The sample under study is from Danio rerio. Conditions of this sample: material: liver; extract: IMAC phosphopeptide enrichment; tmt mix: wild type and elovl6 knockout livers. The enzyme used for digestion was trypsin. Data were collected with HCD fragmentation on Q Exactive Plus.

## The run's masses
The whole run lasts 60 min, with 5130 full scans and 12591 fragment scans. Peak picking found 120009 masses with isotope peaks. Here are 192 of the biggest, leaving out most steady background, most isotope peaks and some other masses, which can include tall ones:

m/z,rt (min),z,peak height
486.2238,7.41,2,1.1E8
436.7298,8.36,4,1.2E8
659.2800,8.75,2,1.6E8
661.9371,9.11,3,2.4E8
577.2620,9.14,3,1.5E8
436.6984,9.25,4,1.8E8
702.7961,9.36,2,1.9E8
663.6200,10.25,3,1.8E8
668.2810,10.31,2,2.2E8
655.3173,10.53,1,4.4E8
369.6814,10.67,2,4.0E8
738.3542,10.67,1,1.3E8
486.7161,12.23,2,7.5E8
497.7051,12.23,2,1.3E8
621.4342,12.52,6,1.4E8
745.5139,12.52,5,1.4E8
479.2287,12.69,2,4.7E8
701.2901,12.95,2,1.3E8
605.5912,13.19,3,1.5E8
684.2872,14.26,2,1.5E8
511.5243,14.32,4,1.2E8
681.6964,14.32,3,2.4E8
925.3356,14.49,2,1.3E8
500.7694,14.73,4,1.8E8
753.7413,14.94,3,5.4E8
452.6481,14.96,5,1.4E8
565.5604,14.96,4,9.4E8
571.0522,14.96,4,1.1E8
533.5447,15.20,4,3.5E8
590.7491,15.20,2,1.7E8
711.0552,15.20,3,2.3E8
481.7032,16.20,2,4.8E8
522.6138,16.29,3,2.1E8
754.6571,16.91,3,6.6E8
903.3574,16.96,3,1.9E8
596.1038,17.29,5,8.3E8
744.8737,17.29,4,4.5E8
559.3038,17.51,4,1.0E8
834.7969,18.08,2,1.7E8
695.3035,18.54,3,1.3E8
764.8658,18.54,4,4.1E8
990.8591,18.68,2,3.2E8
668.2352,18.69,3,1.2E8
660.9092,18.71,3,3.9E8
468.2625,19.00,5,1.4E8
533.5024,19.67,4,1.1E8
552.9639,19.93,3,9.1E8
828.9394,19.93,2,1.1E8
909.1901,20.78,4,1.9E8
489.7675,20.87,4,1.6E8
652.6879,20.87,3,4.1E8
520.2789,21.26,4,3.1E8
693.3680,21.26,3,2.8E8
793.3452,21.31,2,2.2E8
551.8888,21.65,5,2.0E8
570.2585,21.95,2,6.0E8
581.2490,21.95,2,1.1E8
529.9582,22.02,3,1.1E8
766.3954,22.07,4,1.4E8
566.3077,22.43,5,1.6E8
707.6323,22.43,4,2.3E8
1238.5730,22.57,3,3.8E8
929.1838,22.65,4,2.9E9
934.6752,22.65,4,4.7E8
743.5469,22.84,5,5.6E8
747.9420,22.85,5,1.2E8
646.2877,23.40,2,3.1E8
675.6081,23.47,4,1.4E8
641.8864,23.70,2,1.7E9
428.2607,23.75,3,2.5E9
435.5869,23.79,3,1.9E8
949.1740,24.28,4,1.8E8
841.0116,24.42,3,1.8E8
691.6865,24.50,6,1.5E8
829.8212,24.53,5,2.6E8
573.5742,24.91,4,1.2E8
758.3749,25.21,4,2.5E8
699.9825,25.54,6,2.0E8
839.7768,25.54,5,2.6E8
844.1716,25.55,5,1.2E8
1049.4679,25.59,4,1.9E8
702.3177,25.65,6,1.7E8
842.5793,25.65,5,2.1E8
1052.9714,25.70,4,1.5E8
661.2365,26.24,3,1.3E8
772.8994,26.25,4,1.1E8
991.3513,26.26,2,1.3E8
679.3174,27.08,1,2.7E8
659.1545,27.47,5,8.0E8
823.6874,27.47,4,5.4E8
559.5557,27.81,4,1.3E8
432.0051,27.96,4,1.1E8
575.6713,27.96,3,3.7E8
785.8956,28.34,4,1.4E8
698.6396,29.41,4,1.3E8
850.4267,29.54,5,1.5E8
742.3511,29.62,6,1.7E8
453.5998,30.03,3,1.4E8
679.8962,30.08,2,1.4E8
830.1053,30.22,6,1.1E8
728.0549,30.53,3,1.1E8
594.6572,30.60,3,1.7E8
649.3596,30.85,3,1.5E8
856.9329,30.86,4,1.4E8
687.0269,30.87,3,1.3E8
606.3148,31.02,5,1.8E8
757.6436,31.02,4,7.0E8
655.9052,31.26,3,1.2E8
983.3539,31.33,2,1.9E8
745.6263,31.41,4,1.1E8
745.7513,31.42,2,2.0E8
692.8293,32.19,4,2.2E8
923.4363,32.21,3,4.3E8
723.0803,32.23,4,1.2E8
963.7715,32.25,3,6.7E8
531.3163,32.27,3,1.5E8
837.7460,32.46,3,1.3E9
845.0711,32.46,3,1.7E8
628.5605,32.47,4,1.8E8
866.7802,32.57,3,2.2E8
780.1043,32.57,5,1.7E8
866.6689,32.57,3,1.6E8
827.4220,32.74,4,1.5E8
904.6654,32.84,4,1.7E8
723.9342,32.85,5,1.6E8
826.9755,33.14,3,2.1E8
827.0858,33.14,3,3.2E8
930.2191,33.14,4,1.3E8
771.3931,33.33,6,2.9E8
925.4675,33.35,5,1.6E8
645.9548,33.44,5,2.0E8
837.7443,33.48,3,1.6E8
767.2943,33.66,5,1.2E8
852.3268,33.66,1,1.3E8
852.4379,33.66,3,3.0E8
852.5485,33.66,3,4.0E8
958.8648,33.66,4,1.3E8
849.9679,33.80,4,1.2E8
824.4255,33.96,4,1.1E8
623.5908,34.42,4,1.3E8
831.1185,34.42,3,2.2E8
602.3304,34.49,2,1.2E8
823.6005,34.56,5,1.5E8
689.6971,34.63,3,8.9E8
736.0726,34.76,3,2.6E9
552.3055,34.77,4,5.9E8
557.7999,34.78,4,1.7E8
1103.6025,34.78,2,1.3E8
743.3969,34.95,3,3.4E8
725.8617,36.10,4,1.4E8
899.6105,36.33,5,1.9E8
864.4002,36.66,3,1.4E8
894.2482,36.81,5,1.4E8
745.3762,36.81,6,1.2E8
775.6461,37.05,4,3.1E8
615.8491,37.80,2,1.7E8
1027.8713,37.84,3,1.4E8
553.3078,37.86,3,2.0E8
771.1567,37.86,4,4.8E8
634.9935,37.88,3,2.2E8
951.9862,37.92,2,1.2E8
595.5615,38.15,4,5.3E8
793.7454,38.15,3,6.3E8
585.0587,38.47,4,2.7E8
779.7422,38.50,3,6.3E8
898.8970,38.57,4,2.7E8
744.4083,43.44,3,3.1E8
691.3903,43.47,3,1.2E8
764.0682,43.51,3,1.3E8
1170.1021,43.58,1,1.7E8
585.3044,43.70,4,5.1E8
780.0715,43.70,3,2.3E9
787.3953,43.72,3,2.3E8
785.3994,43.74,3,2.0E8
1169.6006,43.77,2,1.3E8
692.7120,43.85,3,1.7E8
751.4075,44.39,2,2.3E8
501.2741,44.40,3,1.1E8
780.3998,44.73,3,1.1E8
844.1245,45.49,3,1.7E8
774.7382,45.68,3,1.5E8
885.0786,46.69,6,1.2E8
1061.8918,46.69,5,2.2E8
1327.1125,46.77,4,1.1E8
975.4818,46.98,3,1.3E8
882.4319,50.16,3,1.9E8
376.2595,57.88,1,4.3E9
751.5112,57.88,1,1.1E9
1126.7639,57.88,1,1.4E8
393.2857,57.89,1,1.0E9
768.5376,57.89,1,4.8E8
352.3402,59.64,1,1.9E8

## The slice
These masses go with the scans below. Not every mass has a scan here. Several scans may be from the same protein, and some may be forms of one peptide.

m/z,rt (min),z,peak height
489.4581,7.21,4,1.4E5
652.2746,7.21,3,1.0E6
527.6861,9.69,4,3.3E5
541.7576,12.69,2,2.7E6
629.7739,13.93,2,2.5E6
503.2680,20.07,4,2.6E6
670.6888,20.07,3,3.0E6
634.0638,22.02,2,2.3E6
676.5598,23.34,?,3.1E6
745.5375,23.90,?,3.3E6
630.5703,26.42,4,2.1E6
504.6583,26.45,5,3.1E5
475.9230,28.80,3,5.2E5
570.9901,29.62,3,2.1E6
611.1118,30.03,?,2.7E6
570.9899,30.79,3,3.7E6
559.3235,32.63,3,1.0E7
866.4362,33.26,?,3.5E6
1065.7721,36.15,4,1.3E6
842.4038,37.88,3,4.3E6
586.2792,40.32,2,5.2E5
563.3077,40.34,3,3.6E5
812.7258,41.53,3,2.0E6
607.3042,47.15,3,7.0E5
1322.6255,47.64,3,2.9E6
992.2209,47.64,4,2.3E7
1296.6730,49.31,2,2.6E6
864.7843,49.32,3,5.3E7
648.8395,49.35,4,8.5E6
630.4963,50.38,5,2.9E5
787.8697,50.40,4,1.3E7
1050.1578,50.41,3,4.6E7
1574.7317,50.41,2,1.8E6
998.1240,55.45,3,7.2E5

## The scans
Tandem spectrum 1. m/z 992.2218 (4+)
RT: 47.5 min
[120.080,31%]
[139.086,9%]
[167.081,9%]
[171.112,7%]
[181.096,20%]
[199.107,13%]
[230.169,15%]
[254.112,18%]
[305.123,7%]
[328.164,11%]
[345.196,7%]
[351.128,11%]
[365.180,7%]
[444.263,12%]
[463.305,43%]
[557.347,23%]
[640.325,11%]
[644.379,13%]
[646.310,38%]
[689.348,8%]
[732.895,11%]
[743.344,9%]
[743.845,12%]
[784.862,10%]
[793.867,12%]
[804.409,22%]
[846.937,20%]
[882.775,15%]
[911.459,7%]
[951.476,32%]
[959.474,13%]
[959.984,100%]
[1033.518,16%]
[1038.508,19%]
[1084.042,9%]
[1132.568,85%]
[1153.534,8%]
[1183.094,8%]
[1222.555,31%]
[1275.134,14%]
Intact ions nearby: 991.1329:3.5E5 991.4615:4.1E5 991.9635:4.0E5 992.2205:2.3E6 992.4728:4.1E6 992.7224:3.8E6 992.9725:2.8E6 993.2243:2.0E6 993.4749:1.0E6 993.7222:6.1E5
ID: (+229.16)-DVLSC(+57.02)FSDS(+79.97)PPSTPTFPEGGNPVLYREEDSK(+229.16) (prob. 0.95)
Assignments:
imm. F: 120.08
internal TP-CO: 171.11
internal TP-H2O: 181.10
internal TP: 199.11
cleaved tag: 230.17
b1: 345.20
b2: 444.26
y2: 463.31
b3: 557.35
y15+++: 640.33
b4: 644.38
y16+++: 689.35
y10++: 732.90
b5: 804.41
y13++: 846.94
y22+++: 882.78
y14++: 911.46
b6: 951.48
y15++: 959.98
y16++: 1033.52
b7: 1038.51
y17++: 1084.04
y18++: 1132.57
b8: 1153.53
y19++: 1183.09
b9-H3PO4: 1222.56
y21++: 1275.13

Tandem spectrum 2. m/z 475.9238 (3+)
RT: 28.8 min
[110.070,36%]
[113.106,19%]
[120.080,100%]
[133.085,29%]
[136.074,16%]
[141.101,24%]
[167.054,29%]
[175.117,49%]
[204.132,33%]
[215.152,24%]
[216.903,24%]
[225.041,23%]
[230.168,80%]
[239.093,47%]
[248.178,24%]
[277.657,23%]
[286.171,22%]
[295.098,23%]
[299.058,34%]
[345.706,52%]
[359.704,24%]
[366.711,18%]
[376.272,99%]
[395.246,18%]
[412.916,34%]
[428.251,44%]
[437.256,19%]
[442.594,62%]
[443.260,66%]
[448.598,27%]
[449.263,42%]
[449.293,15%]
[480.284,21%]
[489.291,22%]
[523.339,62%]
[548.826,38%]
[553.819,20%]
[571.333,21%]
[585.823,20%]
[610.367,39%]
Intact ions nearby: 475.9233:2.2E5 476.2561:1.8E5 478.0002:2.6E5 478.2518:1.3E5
ID: no confident match

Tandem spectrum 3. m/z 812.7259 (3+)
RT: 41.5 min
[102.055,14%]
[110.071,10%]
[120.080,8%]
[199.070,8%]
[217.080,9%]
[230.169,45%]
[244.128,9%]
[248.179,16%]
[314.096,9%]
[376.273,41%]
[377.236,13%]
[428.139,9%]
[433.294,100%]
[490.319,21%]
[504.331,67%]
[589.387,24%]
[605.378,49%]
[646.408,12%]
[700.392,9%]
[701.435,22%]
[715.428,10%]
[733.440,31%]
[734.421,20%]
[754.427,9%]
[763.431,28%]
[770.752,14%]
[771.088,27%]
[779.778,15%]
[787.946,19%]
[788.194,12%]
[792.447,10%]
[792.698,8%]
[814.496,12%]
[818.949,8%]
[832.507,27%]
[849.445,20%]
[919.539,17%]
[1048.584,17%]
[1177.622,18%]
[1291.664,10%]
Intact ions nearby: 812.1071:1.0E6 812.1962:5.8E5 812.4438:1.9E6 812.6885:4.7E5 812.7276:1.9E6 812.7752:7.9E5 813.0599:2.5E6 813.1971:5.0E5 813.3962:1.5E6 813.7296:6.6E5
ID: (+229.16)-FIVGSVSEENS(+79.97)EDETAGK(+229.16) (prob. 0.99)
Assignments:
imm. E: 102.06
imm. F: 120.08
internal SE-H2O: 199.07
internal SE: 217.08
cleaved tag: 230.17
internal VGS: 244.13
y1: 376.27
b1: 377.24
y2: 433.29
b2: 490.32
y3: 504.33
b3: 589.39
y4: 605.38
b4: 646.41
b5-H2O: 715.43
b5: 733.44
y5: 734.42
b6-H2O: 814.50
b6: 832.51
y6: 849.45
b7: 919.54
b8: 1048.58
b9: 1177.62
b10: 1291.66

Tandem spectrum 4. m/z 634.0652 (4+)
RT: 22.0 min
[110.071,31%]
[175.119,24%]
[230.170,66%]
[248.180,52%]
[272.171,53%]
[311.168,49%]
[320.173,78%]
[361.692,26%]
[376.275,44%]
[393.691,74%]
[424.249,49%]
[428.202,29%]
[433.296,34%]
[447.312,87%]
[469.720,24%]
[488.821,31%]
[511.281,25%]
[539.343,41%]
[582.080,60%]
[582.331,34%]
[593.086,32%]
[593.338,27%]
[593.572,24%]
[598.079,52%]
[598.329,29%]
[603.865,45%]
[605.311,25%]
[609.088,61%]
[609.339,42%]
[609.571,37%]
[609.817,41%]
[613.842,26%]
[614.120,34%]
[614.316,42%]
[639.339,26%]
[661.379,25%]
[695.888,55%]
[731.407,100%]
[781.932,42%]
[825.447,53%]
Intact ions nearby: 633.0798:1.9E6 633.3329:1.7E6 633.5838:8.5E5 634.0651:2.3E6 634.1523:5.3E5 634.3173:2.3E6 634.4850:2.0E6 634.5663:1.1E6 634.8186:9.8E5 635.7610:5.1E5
ID: (+229.16)-GHSQM(+15.99)STAS(+79.97)DETWK(+229.16)GK(+229.16) (prob. 0.85) or (+229.16)-GHSQM(+15.99)S(+79.97)TASDETWK(+229.16)GK(+229.16) (prob. 0.10)
Too few site-determining ions to place the modification firmly.
Assignments for the leading candidate:
imm. H: 110.07
cleaved tag: 230.17
b4-H2O++: 311.17
b4++: 320.17
y1: 376.28
b5++: 393.69
b2: 424.25
b6-H2O++: 428.20
y2: 433.30
y4++: 488.82
b3: 511.28
y5++: 539.34
y6++: 603.87
precursor-H3PO4++++: 609.57
precursor-H3PO4++++ M+1: 609.82
b4: 639.34
y7++: 661.38
y8-H3PO4++: 695.89
y9-H3PO4++: 731.41
y10-H3PO4++: 781.93
y11-H3PO4++: 825.45

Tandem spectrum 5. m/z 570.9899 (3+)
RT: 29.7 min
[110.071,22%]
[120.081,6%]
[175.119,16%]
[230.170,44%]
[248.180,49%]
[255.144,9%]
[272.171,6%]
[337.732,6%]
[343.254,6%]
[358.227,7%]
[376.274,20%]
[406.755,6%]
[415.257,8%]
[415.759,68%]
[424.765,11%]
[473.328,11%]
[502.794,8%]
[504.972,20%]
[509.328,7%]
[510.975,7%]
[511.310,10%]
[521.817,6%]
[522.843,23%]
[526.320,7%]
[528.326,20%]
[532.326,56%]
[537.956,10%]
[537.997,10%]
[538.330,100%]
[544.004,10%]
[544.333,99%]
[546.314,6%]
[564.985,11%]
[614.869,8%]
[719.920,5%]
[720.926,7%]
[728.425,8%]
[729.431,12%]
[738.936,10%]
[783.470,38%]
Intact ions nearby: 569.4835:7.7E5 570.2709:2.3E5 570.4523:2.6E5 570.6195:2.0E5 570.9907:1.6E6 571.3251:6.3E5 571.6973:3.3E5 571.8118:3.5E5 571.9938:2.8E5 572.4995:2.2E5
ID: (+229.16)-SK(+229.16)SS(+79.97)PSLTLPR (prob. 0.90) or (+229.16)-SK(+229.16)S(+79.97)SPSLTLPR (prob. 0.05)
Too few site-determining ions to place the modification firmly.
Assignments for the leading candidate:
y1: 175.12
cleaved tag: 230.17
y2-NH3: 255.14
y2: 272.17
b2++: 337.73
internal SLTL: 415.26
b4-H3PO4++: 415.76
precursor-H3PO4+++: 538.33
precursor-H2O+++: 564.99
b8-H3PO4++: 614.87
y7: 783.47

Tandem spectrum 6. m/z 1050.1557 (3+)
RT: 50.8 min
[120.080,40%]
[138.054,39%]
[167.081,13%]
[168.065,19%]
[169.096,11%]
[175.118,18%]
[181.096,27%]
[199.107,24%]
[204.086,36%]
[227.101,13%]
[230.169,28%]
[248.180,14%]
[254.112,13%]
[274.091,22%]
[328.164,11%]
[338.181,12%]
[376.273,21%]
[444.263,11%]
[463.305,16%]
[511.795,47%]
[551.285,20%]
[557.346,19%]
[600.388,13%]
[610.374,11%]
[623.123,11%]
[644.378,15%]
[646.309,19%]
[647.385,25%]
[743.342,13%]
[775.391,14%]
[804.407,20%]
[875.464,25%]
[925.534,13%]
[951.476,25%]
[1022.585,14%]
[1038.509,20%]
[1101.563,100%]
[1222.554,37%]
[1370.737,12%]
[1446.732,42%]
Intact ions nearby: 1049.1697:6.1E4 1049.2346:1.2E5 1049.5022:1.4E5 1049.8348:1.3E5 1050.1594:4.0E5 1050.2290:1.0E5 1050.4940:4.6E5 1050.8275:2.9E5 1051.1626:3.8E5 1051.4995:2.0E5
Against scan 1, this peptide measures about 817.41 Da lighter. Shared peaks include that scan's b2, b3, b4, b5, b6 and b7. Moved by the same mass, divided by the ion's charge: that scan's y15++ to 551.29 (y10++ here).
ID: (+229.16)-DVLSC(+57.02)FSDS(+79.97)PPSTPTFPEGGNPVLYR (prob. 0.90) or (+229.16)-DVLSC(+57.02)FSDSPPST(+79.97)PTFPEGGNPVLYR (prob. 0.05)
Too few site-determining ions to place the modification firmly.
Assignments for the leading candidate:
imm. F: 120.08
y1: 175.12
internal TP-H2O: 181.10
internal TP: 199.11
internal PE: 227.10
cleaved tag: 230.17
y2: 338.18
b2: 444.26
y10++: 551.29
b3: 557.35
b4: 644.38
y5: 647.39
b5: 804.41
y8: 875.46
b6: 951.48
b7: 1038.51
y10: 1101.56
b9-H3PO4: 1222.55
y13: 1446.73

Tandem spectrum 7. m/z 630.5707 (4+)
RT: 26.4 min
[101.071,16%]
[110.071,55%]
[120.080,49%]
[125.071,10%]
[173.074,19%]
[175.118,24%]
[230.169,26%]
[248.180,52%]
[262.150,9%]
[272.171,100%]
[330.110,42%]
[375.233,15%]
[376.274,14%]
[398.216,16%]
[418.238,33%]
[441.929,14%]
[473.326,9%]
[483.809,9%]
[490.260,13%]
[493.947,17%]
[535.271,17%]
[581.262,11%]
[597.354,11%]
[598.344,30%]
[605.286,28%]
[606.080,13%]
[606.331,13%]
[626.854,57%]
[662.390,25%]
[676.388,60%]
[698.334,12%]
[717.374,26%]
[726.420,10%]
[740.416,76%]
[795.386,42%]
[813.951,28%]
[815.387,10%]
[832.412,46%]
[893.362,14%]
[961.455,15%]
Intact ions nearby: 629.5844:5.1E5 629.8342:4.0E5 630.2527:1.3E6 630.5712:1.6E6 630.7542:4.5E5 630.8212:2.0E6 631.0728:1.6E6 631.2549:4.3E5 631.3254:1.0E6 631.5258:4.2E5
ID: (+229.16)-IK(+229.16)HENDGVQFPYHGS(+79.97)PR (prob. 0.99)
Assignments:
imm. Q: 101.07
imm. H: 110.07
imm. F: 120.08
y1: 175.12
cleaved tag: 230.17
y2: 272.17
y4-H3PO4: 398.22
b7+++: 418.24
b4++: 483.81
b9+++: 493.95
y5-H3PO4: 535.27
b6++: 598.34
precursor-H3PO4++++: 606.08
precursor-H3PO4++++ M+1: 606.33
b7++: 626.85
b8++: 676.39
y6-H3PO4: 698.33
b9++: 740.42
y7-H3PO4: 795.39
b10++: 813.95
y7: 893.36

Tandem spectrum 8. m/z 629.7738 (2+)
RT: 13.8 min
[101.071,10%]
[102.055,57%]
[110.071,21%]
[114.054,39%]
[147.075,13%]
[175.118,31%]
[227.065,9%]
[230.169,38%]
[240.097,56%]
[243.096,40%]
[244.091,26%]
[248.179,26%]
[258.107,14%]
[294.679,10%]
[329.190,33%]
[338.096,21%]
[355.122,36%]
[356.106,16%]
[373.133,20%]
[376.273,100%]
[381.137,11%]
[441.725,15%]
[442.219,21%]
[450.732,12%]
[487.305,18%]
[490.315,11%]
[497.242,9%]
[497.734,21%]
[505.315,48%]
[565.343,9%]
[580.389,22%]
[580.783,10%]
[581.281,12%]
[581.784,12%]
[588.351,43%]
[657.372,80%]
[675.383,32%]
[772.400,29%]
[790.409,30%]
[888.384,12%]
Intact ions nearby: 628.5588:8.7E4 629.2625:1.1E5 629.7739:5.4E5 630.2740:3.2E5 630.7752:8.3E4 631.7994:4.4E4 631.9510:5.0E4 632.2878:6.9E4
ID: (+42.01)-AEQDST(+79.97)EK(+229.16) (prob. 0.90) or (+42.01)-AEQDS(+79.97)TEK(+229.16) (prob. 0.05)
Too few site-determining ions to place the modification firmly.
Assignments for the leading candidate:
imm. Q: 101.07
imm. E: 102.06
b1: 114.05
cleaved tag: 230.17
b2: 243.10
internal EQD-H2O: 355.12
internal EQD: 373.13
y1: 376.27
y2-H2O: 487.31
y2: 505.32
precursor-H3PO4++: 580.78
precursor-H3PO4++ M+1: 581.28
precursor-H3PO4++ M+2: 581.78
y3-H3PO4: 588.35
y4-H3PO4: 675.38
y5-H3PO4: 790.41
y5: 888.38

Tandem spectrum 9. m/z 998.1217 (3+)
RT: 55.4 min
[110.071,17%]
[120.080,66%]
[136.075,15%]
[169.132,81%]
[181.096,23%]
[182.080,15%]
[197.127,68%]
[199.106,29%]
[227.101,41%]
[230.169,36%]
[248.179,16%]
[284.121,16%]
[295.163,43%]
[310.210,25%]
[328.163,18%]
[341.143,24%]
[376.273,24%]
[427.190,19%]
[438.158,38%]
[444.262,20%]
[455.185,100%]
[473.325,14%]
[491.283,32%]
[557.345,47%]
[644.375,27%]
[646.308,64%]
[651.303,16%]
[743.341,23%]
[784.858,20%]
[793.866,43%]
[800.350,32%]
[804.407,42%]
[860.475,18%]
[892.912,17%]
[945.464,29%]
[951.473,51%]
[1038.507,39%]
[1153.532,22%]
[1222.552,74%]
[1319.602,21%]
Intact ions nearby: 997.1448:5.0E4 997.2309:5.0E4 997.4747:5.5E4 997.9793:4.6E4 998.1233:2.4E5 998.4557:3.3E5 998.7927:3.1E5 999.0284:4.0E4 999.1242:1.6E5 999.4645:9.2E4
Against scan 6, the neutral mass is about 156.10 Da lighter. The peaks in common include that scan's b2, b3, b4, b5, b6 and b7. Shifted by that mass: that scan's y2 to 182.08 (y1 here), y5 to 491.28 (y4 here), y10 to 945.46 (y9 here).
ID: (+229.16)-DVLSC(+57.02)FSDS(+79.97)PPSTPTFPEGGNPVLY (prob. 0.95)
Assignments:
imm. F: 120.08
imm. Y: 136.08
y1: 182.08
cleaved tag: 230.17
internal PEG: 284.12
y2: 295.16
internal PVL: 310.21
internal PEGG: 341.14
b2: 444.26
internal PEGGN: 455.19
y4: 491.28
b3: 557.35
b4: 644.38
b5: 804.41
y9: 945.46
b6: 951.47
b7: 1038.51
b8: 1153.53
b9-H3PO4: 1222.55
b10-H3PO4: 1319.60

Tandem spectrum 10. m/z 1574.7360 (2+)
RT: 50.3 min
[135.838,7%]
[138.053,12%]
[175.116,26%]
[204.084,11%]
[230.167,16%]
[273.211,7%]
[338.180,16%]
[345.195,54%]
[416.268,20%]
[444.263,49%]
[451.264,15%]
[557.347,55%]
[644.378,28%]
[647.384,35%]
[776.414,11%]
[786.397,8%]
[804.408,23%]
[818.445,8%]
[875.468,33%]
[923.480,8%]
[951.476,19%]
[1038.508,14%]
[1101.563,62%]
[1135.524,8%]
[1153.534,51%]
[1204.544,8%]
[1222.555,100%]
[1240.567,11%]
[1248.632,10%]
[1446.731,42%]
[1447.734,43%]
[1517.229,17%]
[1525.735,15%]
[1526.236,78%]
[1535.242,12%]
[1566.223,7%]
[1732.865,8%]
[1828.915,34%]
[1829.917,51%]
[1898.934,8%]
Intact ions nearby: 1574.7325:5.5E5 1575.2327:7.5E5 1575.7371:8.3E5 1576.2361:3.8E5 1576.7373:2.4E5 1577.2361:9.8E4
Same neutral mass as scan 6, in a different charge state and at about the same time. Recurring here: that scan's b6, b7, y1, y2, y5, y8, y10 and y13.
ID: (+229.16)-DVLSC(+57.02)FSDS(+79.97)PPSTPTFPEGGNPVLYR (prob. 0.70) or (+229.16)-DVLSC(+57.02)FSDSPPST(+79.97)PTFPEGGNPVLYR (prob. 0.20) or (+229.16)-DVLSC(+57.02)FSDSPPS(+79.97)TPTFPEGGNPVLYR (prob. 0.05)
Too few site-determining ions to place the modification firmly.
Assignments for the leading candidate:
y1: 175.12
cleaved tag: 230.17
y2: 338.18
b1: 345.20
a2: 416.27
b2: 444.26
y3: 451.26
b3: 557.35
b4: 644.38
y5: 647.38
a5: 776.41
b5-H2O: 786.40
b5: 804.41
y7: 818.45
y8: 875.47
a6: 923.48
b6: 951.48
b7: 1038.51
y10: 1101.56
b8-H2O: 1135.52
b8: 1153.53
b9-H3PO4: 1222.56
y11: 1248.63
y13: 1446.73
y13 M+1: 1447.73
precursor-H3PO4++: 1525.74
precursor-NH3++: 1566.22
y17: 1828.92
y17 M+1: 1829.92

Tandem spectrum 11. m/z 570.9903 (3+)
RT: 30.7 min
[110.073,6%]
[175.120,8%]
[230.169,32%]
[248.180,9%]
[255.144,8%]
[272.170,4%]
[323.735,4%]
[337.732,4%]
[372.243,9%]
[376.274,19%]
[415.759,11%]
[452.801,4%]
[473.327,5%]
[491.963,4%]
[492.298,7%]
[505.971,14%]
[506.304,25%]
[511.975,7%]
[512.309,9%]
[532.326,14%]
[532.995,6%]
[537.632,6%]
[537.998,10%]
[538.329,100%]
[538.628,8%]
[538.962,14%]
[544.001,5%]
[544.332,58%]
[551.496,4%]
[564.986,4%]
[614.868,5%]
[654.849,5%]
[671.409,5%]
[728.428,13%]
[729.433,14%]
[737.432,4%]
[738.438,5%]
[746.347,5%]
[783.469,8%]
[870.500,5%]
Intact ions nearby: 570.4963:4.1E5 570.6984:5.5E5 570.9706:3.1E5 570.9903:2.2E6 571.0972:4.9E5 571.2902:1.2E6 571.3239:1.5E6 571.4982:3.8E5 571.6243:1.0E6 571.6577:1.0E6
Same precursor as scan 5. A modification may sit on another residue here, which would move the fragments between the two sites. The peaks in common include scan 5's b2++, y1, y2 and y7.
ID: (+229.16)-SK(+229.16)S(+79.97)SPSLTLPR (prob. 0.85) or (+229.16)-S(+79.97)K(+229.16)SSPSLTLPR (prob. 0.10)
Too few site-determining ions to place the modification firmly.
Assignments for the leading candidate:
y1: 175.12
cleaved tag: 230.17
y2-NH3: 255.14
y2: 272.17
b2++: 337.73
b3-H3PO4++: 372.24
b4-H3PO4++: 415.76
internal PSLTL: 512.31
precursor-H3PO4+++: 538.33
precursor-H2O+++: 564.99
b8-H3PO4++: 614.87
b8-H2O++: 654.85
b9-H3PO4++: 671.41
y7: 783.47
y8: 870.50

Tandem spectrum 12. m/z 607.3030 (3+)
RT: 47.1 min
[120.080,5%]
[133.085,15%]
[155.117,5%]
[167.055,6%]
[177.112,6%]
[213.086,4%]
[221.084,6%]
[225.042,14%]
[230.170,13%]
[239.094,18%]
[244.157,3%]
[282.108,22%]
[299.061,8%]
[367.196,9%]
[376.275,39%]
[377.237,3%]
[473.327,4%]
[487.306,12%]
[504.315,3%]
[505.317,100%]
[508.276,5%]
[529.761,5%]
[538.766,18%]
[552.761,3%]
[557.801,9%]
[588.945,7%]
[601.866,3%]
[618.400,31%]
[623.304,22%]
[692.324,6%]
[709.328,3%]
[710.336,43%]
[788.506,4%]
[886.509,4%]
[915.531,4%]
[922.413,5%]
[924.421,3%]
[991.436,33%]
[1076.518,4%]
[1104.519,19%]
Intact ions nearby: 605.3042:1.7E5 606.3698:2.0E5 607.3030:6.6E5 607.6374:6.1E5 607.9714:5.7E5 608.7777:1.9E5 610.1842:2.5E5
ID: (+229.16)-FMDSPDS(+79.97)LIEK(+229.16) (prob. 0.99)
Assignments:
imm. F: 120.08
internal PD: 213.09
cleaved tag: 230.17
y2-H2O++: 244.16
y1: 376.28
b1: 377.24
y2-H2O: 487.31
y2: 505.32
b2: 508.28
y3: 618.40
b3: 623.30
b4-H2O: 692.32
b4: 710.34
y6-H3PO4: 915.53
b6: 922.41
b7-H3PO4: 991.44
b8-H3PO4: 1104.52

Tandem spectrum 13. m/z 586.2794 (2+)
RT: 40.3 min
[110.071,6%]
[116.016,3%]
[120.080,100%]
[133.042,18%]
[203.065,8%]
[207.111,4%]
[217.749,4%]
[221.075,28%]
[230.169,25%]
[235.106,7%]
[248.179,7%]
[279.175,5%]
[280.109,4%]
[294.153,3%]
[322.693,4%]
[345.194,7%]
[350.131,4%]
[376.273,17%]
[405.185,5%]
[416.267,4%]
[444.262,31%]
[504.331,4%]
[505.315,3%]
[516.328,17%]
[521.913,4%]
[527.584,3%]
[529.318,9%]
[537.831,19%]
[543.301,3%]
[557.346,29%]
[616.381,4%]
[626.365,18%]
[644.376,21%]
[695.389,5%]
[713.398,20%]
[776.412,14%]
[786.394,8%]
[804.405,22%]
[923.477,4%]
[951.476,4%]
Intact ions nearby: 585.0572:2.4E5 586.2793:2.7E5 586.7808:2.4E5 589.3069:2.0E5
Relative to scan 9, this peptide measures about 1820.80 Da lighter. Recurring here: that scan's b2, b3, b4, b5 and b6.
ID: (+229.16)-DVLSC(+57.02)FSD (prob. 0.99)
Assignments:
imm. F: 120.08
imm. C(cam): 133.04
y2-H2O: 203.07
internal FS-CO: 207.11
y2: 221.08
cleaved tag: 230.17
internal FS: 235.11
b1: 345.19
y3-H2O: 350.13
a2: 416.27
b2: 444.26
b3: 557.35
a4: 616.38
b4-H2O: 626.37
b4: 644.38
a5: 776.41
b5-H2O: 786.39
b5: 804.41
a6: 923.48
b6: 951.48

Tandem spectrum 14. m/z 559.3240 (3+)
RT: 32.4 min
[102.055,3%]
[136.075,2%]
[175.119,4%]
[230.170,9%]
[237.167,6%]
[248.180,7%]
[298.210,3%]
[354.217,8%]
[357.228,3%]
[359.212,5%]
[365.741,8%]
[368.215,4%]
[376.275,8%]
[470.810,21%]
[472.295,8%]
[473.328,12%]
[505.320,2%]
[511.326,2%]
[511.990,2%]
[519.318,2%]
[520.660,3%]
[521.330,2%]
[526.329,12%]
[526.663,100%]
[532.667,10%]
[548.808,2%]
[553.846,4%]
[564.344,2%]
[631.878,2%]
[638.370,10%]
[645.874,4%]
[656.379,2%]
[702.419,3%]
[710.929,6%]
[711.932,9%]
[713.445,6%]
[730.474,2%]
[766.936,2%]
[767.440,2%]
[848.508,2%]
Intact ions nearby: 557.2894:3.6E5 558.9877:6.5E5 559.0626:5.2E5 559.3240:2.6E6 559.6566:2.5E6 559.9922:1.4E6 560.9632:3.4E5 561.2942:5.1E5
ID: (+229.16)-ELPS(+79.97)PLPTK(+229.16)R (prob. 0.85)
Assignments:
imm. E: 102.06
y1: 175.12
cleaved tag: 230.17
y4-NH3++: 357.23
b1: 359.21
y4++: 365.74
y6++: 470.81
b2: 472.30
y7-H3PO4++: 505.32
precursor-H3PO4+++: 526.66
y8-H3PO4++: 553.85
b4-H3PO4: 638.37
y4-NH3: 713.45
y4: 730.47
b6-H3PO4: 848.51

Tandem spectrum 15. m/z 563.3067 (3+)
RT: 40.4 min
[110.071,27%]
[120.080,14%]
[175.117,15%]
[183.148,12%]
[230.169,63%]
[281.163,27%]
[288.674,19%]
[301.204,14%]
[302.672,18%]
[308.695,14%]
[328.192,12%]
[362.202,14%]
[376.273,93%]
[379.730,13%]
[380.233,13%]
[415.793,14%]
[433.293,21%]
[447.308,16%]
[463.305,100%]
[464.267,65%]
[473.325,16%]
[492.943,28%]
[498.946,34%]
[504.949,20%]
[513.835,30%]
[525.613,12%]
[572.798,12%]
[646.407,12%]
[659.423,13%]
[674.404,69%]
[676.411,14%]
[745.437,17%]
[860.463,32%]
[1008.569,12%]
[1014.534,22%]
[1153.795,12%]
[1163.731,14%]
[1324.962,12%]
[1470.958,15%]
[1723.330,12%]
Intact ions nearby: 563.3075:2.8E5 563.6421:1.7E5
ID: (+229.16)-AYPLADAT(+79.97)LSK(+229.16) (prob. 0.98)
Assignments:
cleaved tag: 230.17
b1: 301.20
y1: 376.27
y2: 463.31
b2: 464.27
a4: 646.41
y4-H3PO4: 659.42
b4: 674.40
b5: 745.44
b6: 860.46
b8-H3PO4: 1014.53

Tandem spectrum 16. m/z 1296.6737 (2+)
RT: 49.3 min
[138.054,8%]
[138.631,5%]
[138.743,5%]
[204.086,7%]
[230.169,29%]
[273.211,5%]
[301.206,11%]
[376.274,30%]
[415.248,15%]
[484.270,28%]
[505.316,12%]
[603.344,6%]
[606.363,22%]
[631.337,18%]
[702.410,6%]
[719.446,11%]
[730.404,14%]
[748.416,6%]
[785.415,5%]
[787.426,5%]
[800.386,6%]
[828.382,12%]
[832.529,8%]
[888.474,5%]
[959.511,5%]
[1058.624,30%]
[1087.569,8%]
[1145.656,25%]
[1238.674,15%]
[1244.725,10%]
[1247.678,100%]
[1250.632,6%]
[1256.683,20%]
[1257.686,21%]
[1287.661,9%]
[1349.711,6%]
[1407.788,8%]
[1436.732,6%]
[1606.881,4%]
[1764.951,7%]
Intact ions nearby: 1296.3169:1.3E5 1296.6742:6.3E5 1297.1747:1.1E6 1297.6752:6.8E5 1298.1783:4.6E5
ID: (+229.16)-ANS(+79.97)FVGTAQYVSPELLTEK(+229.16) (prob. 0.99)
Assignments:
cleaved tag: 230.17
a1: 273.21
b1: 301.21
y1: 376.27
b2: 415.25
b3-H3PO4: 484.27
y2: 505.32
y3: 606.36
b4-H3PO4: 631.34
y4: 719.45
b5-H3PO4: 730.40
b6-H3PO4: 787.43
a5: 800.39
b5: 828.38
y5: 832.53
b7-H3PO4: 888.47
b8-H3PO4: 959.51
y7: 1058.62
b9-H3PO4: 1087.57
y8: 1145.66
y9: 1244.73
precursor-H3PO4++: 1247.68
b10-H3PO4: 1250.63
precursor-H2O++: 1287.66
y10: 1407.79
b12-H3PO4: 1436.73
y12: 1606.88
y14: 1764.95

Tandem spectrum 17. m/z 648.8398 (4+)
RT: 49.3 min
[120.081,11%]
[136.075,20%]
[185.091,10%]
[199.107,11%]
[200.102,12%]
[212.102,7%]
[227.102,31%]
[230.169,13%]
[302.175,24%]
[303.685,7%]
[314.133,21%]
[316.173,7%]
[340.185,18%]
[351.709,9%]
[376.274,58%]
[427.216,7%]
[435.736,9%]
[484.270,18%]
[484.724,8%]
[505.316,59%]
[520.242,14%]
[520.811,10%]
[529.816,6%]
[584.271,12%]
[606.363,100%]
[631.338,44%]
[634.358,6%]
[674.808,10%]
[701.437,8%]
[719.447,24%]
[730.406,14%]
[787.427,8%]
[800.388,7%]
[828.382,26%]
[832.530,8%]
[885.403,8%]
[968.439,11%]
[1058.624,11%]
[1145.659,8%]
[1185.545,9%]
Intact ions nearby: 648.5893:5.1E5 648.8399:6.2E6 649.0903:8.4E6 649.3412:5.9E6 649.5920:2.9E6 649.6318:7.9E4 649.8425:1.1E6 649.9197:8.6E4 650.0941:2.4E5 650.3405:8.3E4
Same neutral mass as scan 16, in a different charge state and at about the same time. Recurring here: scan 16's b5, y1, y2, y3, y4, y5, y7 and y8.
ID: (+229.16)-ANS(+79.97)FVGTAQYVSPELLTEK(+229.16) (prob. 0.99)
Assignments:
imm. F: 120.08
imm. Y: 136.08
internal SP: 185.09
internal PE-CO: 199.11
internal AQ: 200.10
internal PE: 227.10
cleaved tag: 230.17
y3++: 303.69
internal SPE: 314.13
internal PEL: 340.19
y1: 376.27
internal SPEL: 427.22
b3-H3PO4: 484.27
y2: 505.32
y7-H2O++: 520.81
y7++: 529.82
y3: 606.36
b4-H3PO4: 631.34
y4-H2O: 701.44
y4: 719.45
b5-H3PO4: 730.41
b6-H3PO4: 787.43
a5: 800.39
b5: 828.38
y5: 832.53
b6: 885.40
b7-H2O: 968.44
y7: 1058.62
y8: 1145.66
b9: 1185.55

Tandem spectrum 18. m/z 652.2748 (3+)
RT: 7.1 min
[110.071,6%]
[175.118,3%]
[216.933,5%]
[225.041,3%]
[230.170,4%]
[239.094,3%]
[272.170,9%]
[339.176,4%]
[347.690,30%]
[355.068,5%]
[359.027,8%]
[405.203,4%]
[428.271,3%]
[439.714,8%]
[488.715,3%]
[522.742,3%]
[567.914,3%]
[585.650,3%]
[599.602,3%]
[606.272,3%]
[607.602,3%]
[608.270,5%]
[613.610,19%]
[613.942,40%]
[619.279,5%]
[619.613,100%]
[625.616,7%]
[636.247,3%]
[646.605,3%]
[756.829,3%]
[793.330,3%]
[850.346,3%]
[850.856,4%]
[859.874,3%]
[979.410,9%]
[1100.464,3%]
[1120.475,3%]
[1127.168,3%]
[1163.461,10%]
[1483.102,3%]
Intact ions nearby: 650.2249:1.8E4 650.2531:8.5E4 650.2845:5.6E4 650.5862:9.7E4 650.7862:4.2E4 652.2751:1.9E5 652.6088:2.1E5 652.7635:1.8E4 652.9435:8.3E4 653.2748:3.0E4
ID: (+229.16)-DSGSGSGSDS(+79.97)DHERPR (prob. 0.85)
Assignments:
imm. H: 110.07
y1: 175.12
cleaved tag: 230.17
y2: 272.17
y5-NH3++: 339.18
y5++: 347.69
y6++: 405.20
y3: 428.27
y7-H3PO4++: 439.71
precursor-H3PO4+++: 619.61
y15-H3PO4++: 756.83
b14-H3PO4++: 793.33
b9: 979.41
b11-H3PO4: 1163.46

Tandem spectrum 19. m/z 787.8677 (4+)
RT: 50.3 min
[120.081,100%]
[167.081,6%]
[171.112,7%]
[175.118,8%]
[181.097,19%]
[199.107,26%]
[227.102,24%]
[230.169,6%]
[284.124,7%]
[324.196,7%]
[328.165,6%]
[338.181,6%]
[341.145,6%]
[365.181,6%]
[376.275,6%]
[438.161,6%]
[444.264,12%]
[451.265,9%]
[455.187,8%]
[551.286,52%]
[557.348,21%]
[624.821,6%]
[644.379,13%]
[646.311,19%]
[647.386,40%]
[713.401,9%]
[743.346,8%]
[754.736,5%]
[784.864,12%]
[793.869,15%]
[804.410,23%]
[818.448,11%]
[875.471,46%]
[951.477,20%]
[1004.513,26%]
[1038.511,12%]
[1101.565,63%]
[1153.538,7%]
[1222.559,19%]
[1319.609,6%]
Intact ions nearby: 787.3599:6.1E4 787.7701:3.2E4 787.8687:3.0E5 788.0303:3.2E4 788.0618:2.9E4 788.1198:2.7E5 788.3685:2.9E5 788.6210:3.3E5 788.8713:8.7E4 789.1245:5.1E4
The same neutral mass as scan 6, at another charge and at about the same time. Recurring here: that scan's b6, b7, y1, y2, y5, y8, y10 and y10++.
ID: (+229.16)-DVLSC(+57.02)FSDS(+79.97)PPSTPTFPEGGNPVLYR (prob. 0.80) or (+229.16)-DVLSC(+57.02)FSDSPPST(+79.97)PTFPEGGNPVLYR (prob. 0.10) or (+229.16)-DVLSC(+57.02)FSDSPPS(+79.97)TPTFPEGGNPVLYR (prob. 0.05)
Too few site-determining ions to place the modification firmly.
Assignments for the leading candidate:
imm. F: 120.08
internal TP-CO: 171.11
y1: 175.12
internal TP-H2O: 181.10
internal TP: 199.11
internal PE: 227.10
cleaved tag: 230.17
internal PEG: 284.12
y5++: 324.20
y2: 338.18
internal PEGG: 341.15
b2: 444.26
y3: 451.27
internal PEGGN: 455.19
y10++: 551.29
b3: 557.35
y11++: 624.82
b4: 644.38
y5: 647.39
b5: 804.41
y7: 818.45
y8: 875.47
b6: 951.48
y9: 1004.51
b7: 1038.51
y10: 1101.57
b8: 1153.54
b9-H3PO4: 1222.56
b10-H3PO4: 1319.61

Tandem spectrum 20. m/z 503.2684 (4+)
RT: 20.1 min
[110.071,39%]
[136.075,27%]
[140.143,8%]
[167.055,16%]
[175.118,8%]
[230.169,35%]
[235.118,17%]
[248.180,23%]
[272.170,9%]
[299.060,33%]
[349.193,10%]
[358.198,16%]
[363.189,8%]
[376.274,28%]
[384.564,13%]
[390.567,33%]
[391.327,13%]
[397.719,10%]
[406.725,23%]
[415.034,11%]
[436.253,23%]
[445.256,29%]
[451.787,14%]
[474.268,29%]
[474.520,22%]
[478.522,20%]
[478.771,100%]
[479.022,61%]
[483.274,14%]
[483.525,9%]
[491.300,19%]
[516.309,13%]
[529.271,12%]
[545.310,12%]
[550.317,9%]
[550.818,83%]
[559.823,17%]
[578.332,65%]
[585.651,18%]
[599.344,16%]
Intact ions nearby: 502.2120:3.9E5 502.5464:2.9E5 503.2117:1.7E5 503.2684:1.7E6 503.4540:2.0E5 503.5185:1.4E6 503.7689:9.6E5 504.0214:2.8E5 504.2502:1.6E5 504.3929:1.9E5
ID: (+229.16)-LSDK(+229.16)ES(+79.97)PHSDK(+229.16) (prob. 0.99)
Assignments:
imm. H: 110.07
cleaved tag: 230.17
internal PH: 235.12
y4-H2O++: 349.19
y4++: 358.20
y1: 376.27
y5-H2O++: 397.72
y5++: 406.73
b4++: 451.79
precursor-H3PO4++++: 478.77
precursor-H3PO4++++ M+1: 479.02
y2: 491.30
b5++: 516.31
b3: 545.31
b6-H3PO4++: 550.82
y3: 578.33
b7-H3PO4++: 599.34

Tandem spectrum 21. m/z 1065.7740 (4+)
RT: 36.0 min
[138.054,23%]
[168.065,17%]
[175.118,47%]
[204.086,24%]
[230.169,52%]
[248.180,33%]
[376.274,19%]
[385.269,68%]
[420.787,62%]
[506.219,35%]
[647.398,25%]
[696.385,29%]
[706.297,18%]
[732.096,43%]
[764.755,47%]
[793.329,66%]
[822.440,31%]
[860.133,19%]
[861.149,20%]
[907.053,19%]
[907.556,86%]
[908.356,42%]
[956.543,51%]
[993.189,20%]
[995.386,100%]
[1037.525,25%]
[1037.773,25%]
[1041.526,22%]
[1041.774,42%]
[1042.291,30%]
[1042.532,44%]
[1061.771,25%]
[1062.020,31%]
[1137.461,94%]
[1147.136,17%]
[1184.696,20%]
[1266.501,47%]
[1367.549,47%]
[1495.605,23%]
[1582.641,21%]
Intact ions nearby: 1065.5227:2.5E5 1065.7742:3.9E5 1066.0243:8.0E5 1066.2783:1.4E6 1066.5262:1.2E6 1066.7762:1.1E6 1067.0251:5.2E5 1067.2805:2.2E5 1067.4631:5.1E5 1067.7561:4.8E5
ID: (+229.16)-K(+229.16)LS(+79.97)APLQDYK(+229.16)PPANTANTSGATEAASDSAESEDR (prob. 0.90)
Assignments:
y1: 175.12
cleaved tag: 230.17
b3-H3PO4++: 385.27
b4-H3PO4++: 420.79
y4: 506.22
b8-H3PO4++: 647.40
b8++: 696.39
y6: 706.30
y7: 793.33
b10-H3PO4++: 907.56
y8: 908.36
b10++: 956.54
y9: 995.39
y11: 1137.46
y12: 1266.50
y13: 1367.55
y15: 1495.61
y16: 1582.64

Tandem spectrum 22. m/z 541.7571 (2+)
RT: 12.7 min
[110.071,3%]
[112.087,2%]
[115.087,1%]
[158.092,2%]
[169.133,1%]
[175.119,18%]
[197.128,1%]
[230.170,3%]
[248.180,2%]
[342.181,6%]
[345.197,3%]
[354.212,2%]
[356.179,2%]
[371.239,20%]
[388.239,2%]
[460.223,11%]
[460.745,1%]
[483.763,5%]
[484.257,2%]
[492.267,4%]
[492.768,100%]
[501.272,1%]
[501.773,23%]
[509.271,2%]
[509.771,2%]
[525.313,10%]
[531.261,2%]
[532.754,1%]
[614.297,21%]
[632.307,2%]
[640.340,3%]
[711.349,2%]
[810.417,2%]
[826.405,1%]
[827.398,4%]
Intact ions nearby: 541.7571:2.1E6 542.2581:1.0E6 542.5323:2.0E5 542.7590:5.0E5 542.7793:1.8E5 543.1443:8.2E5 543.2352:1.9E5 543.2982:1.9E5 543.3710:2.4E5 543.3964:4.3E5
ID: (+229.16)-DDAT(+79.97)PVR (prob. 0.90)
Assignments:
imm. R-NH3: 112.09
y1-NH3: 158.09
internal PV-CO: 169.13
y1: 175.12
internal PV: 197.13
cleaved tag: 230.17
b1: 345.20
y3-NH3: 354.21
y3: 371.24
b2: 460.22
precursor-H3PO4++: 492.77
y5-H3PO4: 525.31
b3: 531.26
precursor-H2O++: 532.75
b4-H3PO4: 614.30
y6-H3PO4: 640.34
b5-H3PO4: 711.35
b6-H3PO4: 810.42

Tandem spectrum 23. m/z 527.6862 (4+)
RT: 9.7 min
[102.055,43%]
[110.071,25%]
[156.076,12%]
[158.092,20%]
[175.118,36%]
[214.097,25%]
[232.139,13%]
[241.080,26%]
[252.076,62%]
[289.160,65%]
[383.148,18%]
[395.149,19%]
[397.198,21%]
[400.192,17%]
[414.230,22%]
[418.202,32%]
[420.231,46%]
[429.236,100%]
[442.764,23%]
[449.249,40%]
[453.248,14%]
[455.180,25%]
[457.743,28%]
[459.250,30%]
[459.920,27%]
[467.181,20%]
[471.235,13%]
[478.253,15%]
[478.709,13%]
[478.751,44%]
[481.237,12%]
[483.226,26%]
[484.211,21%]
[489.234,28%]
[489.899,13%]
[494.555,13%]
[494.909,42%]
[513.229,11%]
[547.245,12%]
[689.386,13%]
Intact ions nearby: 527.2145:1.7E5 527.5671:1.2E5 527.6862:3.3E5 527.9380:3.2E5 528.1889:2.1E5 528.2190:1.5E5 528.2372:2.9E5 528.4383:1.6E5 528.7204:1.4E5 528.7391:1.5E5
ID: not identified

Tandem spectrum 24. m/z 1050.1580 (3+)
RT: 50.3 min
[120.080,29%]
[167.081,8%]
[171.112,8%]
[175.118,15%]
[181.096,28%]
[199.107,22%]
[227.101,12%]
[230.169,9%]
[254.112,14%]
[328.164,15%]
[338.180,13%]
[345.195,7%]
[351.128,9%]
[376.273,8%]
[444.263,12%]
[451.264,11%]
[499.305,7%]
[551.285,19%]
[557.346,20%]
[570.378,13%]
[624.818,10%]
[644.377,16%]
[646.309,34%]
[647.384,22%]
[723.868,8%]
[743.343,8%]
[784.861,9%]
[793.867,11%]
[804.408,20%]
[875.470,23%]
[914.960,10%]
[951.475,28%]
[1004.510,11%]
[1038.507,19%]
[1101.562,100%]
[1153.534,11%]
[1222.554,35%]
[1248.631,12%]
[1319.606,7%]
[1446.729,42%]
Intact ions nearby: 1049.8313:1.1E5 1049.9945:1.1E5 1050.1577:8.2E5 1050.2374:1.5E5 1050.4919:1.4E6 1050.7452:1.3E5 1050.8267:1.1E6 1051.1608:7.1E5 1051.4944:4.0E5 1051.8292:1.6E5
The same precursor as scan 6. Recurring here: that scan's b7, y1, y2, y5, y8, y10, y10++ and y13.
ID: (+229.16)-DVLSC(+57.02)FSDS(+79.97)PPSTPTFPEGGNPVLYR (prob. 0.98)
Assignments:
imm. F: 120.08
internal TP-CO: 171.11
y1: 175.12
internal TP-H2O: 181.10
internal TP: 199.11
internal PE: 227.10
cleaved tag: 230.17
y2: 338.18
b1: 345.20
b2: 444.26
y3: 451.26
y10++: 551.29
b3: 557.35
y11++: 624.82
b4: 644.38
y5: 647.38
y13++: 723.87
b5: 804.41
y8: 875.47
y17++: 914.96
b6: 951.48
y9: 1004.51
b7: 1038.51
y10: 1101.56
b8: 1153.53
b9-H3PO4: 1222.55
y11: 1248.63
b10-H3PO4: 1319.61
y13: 1446.73

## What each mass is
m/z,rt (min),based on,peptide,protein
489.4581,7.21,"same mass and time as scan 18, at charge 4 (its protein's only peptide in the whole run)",(+229.16)-DSGSGSGSDS(+79.97)DHERPR,leo1 (rests on one peptide)
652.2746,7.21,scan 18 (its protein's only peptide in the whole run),(+229.16)-DSGSGSGSDS(+79.97)DHERPR,leo1 (rests on one peptide)
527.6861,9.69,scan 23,not assigned,-
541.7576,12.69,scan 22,(+229.16)-DDAT(+79.97)PVR,rbbp6
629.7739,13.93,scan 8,(+42.01)-AEQDST(+79.97)EK(+229.16) (site uncertain),acaca
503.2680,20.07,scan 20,(+229.16)-LSDK(+229.16)ES(+79.97)PHSDK(+229.16),rbbp6
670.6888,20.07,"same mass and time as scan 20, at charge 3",(+229.16)-LSDK(+229.16)ES(+79.97)PHSDK(+229.16),rbbp6
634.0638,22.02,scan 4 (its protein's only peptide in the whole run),(+229.16)-GHSQM(+15.99)STAS(+79.97)DETWK(+229.16)GK(+229.16) (site uncertain),arfgef2 (rests on one peptide)
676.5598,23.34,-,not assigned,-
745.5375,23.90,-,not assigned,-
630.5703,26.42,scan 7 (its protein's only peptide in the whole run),(+229.16)-IK(+229.16)HENDGVQFPYHGS(+79.97)PR,nfixa (rests on one peptide)
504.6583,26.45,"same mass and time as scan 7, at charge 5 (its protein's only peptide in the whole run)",(+229.16)-IK(+229.16)HENDGVQFPYHGS(+79.97)PR,nfixa (rests on one peptide)
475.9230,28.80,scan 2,not assigned,-
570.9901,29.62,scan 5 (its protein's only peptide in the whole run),(+229.16)-SK(+229.16)SS(+79.97)PSLTLPR (site uncertain),ralgds (rests on one peptide)
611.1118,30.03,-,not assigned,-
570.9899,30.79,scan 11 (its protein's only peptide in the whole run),(+229.16)-SK(+229.16)S(+79.97)SPSLTLPR (site uncertain),ralgds (rests on one peptide)
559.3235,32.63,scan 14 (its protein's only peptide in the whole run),(+229.16)-ELPS(+79.97)PLPTK(+229.16)R,csdc2b (rests on one peptide)
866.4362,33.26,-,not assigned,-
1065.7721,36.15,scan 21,(+229.16)-K(+229.16)LS(+79.97)APLQDYK(+229.16)PPANTANTSGATEAASDSAESEDR,acaca
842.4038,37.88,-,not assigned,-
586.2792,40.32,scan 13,(+229.16)-DVLSC(+57.02)FSD,acaca
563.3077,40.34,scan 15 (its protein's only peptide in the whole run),(+229.16)-AYPLADAT(+79.97)LSK(+229.16),snu13b (rests on one peptide)
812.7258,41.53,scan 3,(+229.16)-FIVGSVSEENS(+79.97)EDETAGK(+229.16),acaca
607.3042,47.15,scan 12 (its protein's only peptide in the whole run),(+229.16)-FMDSPDS(+79.97)LIEK(+229.16),sdr16c5b (rests on one peptide)
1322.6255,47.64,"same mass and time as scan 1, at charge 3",(+229.16)-DVLSC(+57.02)FSDS(+79.97)PPSTPTFPEGGNPVLYREEDSK(+229.16),acaca
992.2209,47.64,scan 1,(+229.16)-DVLSC(+57.02)FSDS(+79.97)PPSTPTFPEGGNPVLYREEDSK(+229.16),acaca
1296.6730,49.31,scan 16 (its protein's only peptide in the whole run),(+229.16)-ANS(+79.97)FVGTAQYVSPELLTEK(+229.16),pdpk1b (rests on one peptide)
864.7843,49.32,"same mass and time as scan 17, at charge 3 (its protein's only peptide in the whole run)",(+229.16)-ANS(+79.97)FVGTAQYVSPELLTEK(+229.16),pdpk1b (rests on one peptide)
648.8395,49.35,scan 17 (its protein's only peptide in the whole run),(+229.16)-ANS(+79.97)FVGTAQYVSPELLTEK(+229.16),pdpk1b (rests on one peptide)
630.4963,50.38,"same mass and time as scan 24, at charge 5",(+229.16)-DVLSC(+57.02)FSDS(+79.97)PPSTPTFPEGGNPVLYR,acaca
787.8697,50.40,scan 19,(+229.16)-DVLSC(+57.02)FSDS(+79.97)PPSTPTFPEGGNPVLYR (site uncertain),acaca
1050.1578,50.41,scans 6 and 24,(+229.16)-DVLSC(+57.02)FSDS(+79.97)PPSTPTFPEGGNPVLYR,acaca
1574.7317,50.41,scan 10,(+229.16)-DVLSC(+57.02)FSDS(+79.97)PPSTPTFPEGGNPVLYR (site uncertain),acaca
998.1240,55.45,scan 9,(+229.16)-DVLSC(+57.02)FSDS(+79.97)PPSTPTFPEGGNPVLY,acaca

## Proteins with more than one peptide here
- Scans 1, 3, 6, 8, 9, 10, 13, 19, 21 and 24: 7 peptides of acetyl-CoA carboxylase (acaca, A0A8M9PK80). These scans cover residues 2-9, 21-38, 1200-1233 and 1285-1315 of its 2425 residues.
- Scans 20 and 22: 2 peptides of E3 ubiquitin-protein ligase RBBP6 isoform 1 (rbbp6, E7EXE9). These scans cover residues 992-998 and 1375-1385 of its 1766 residues.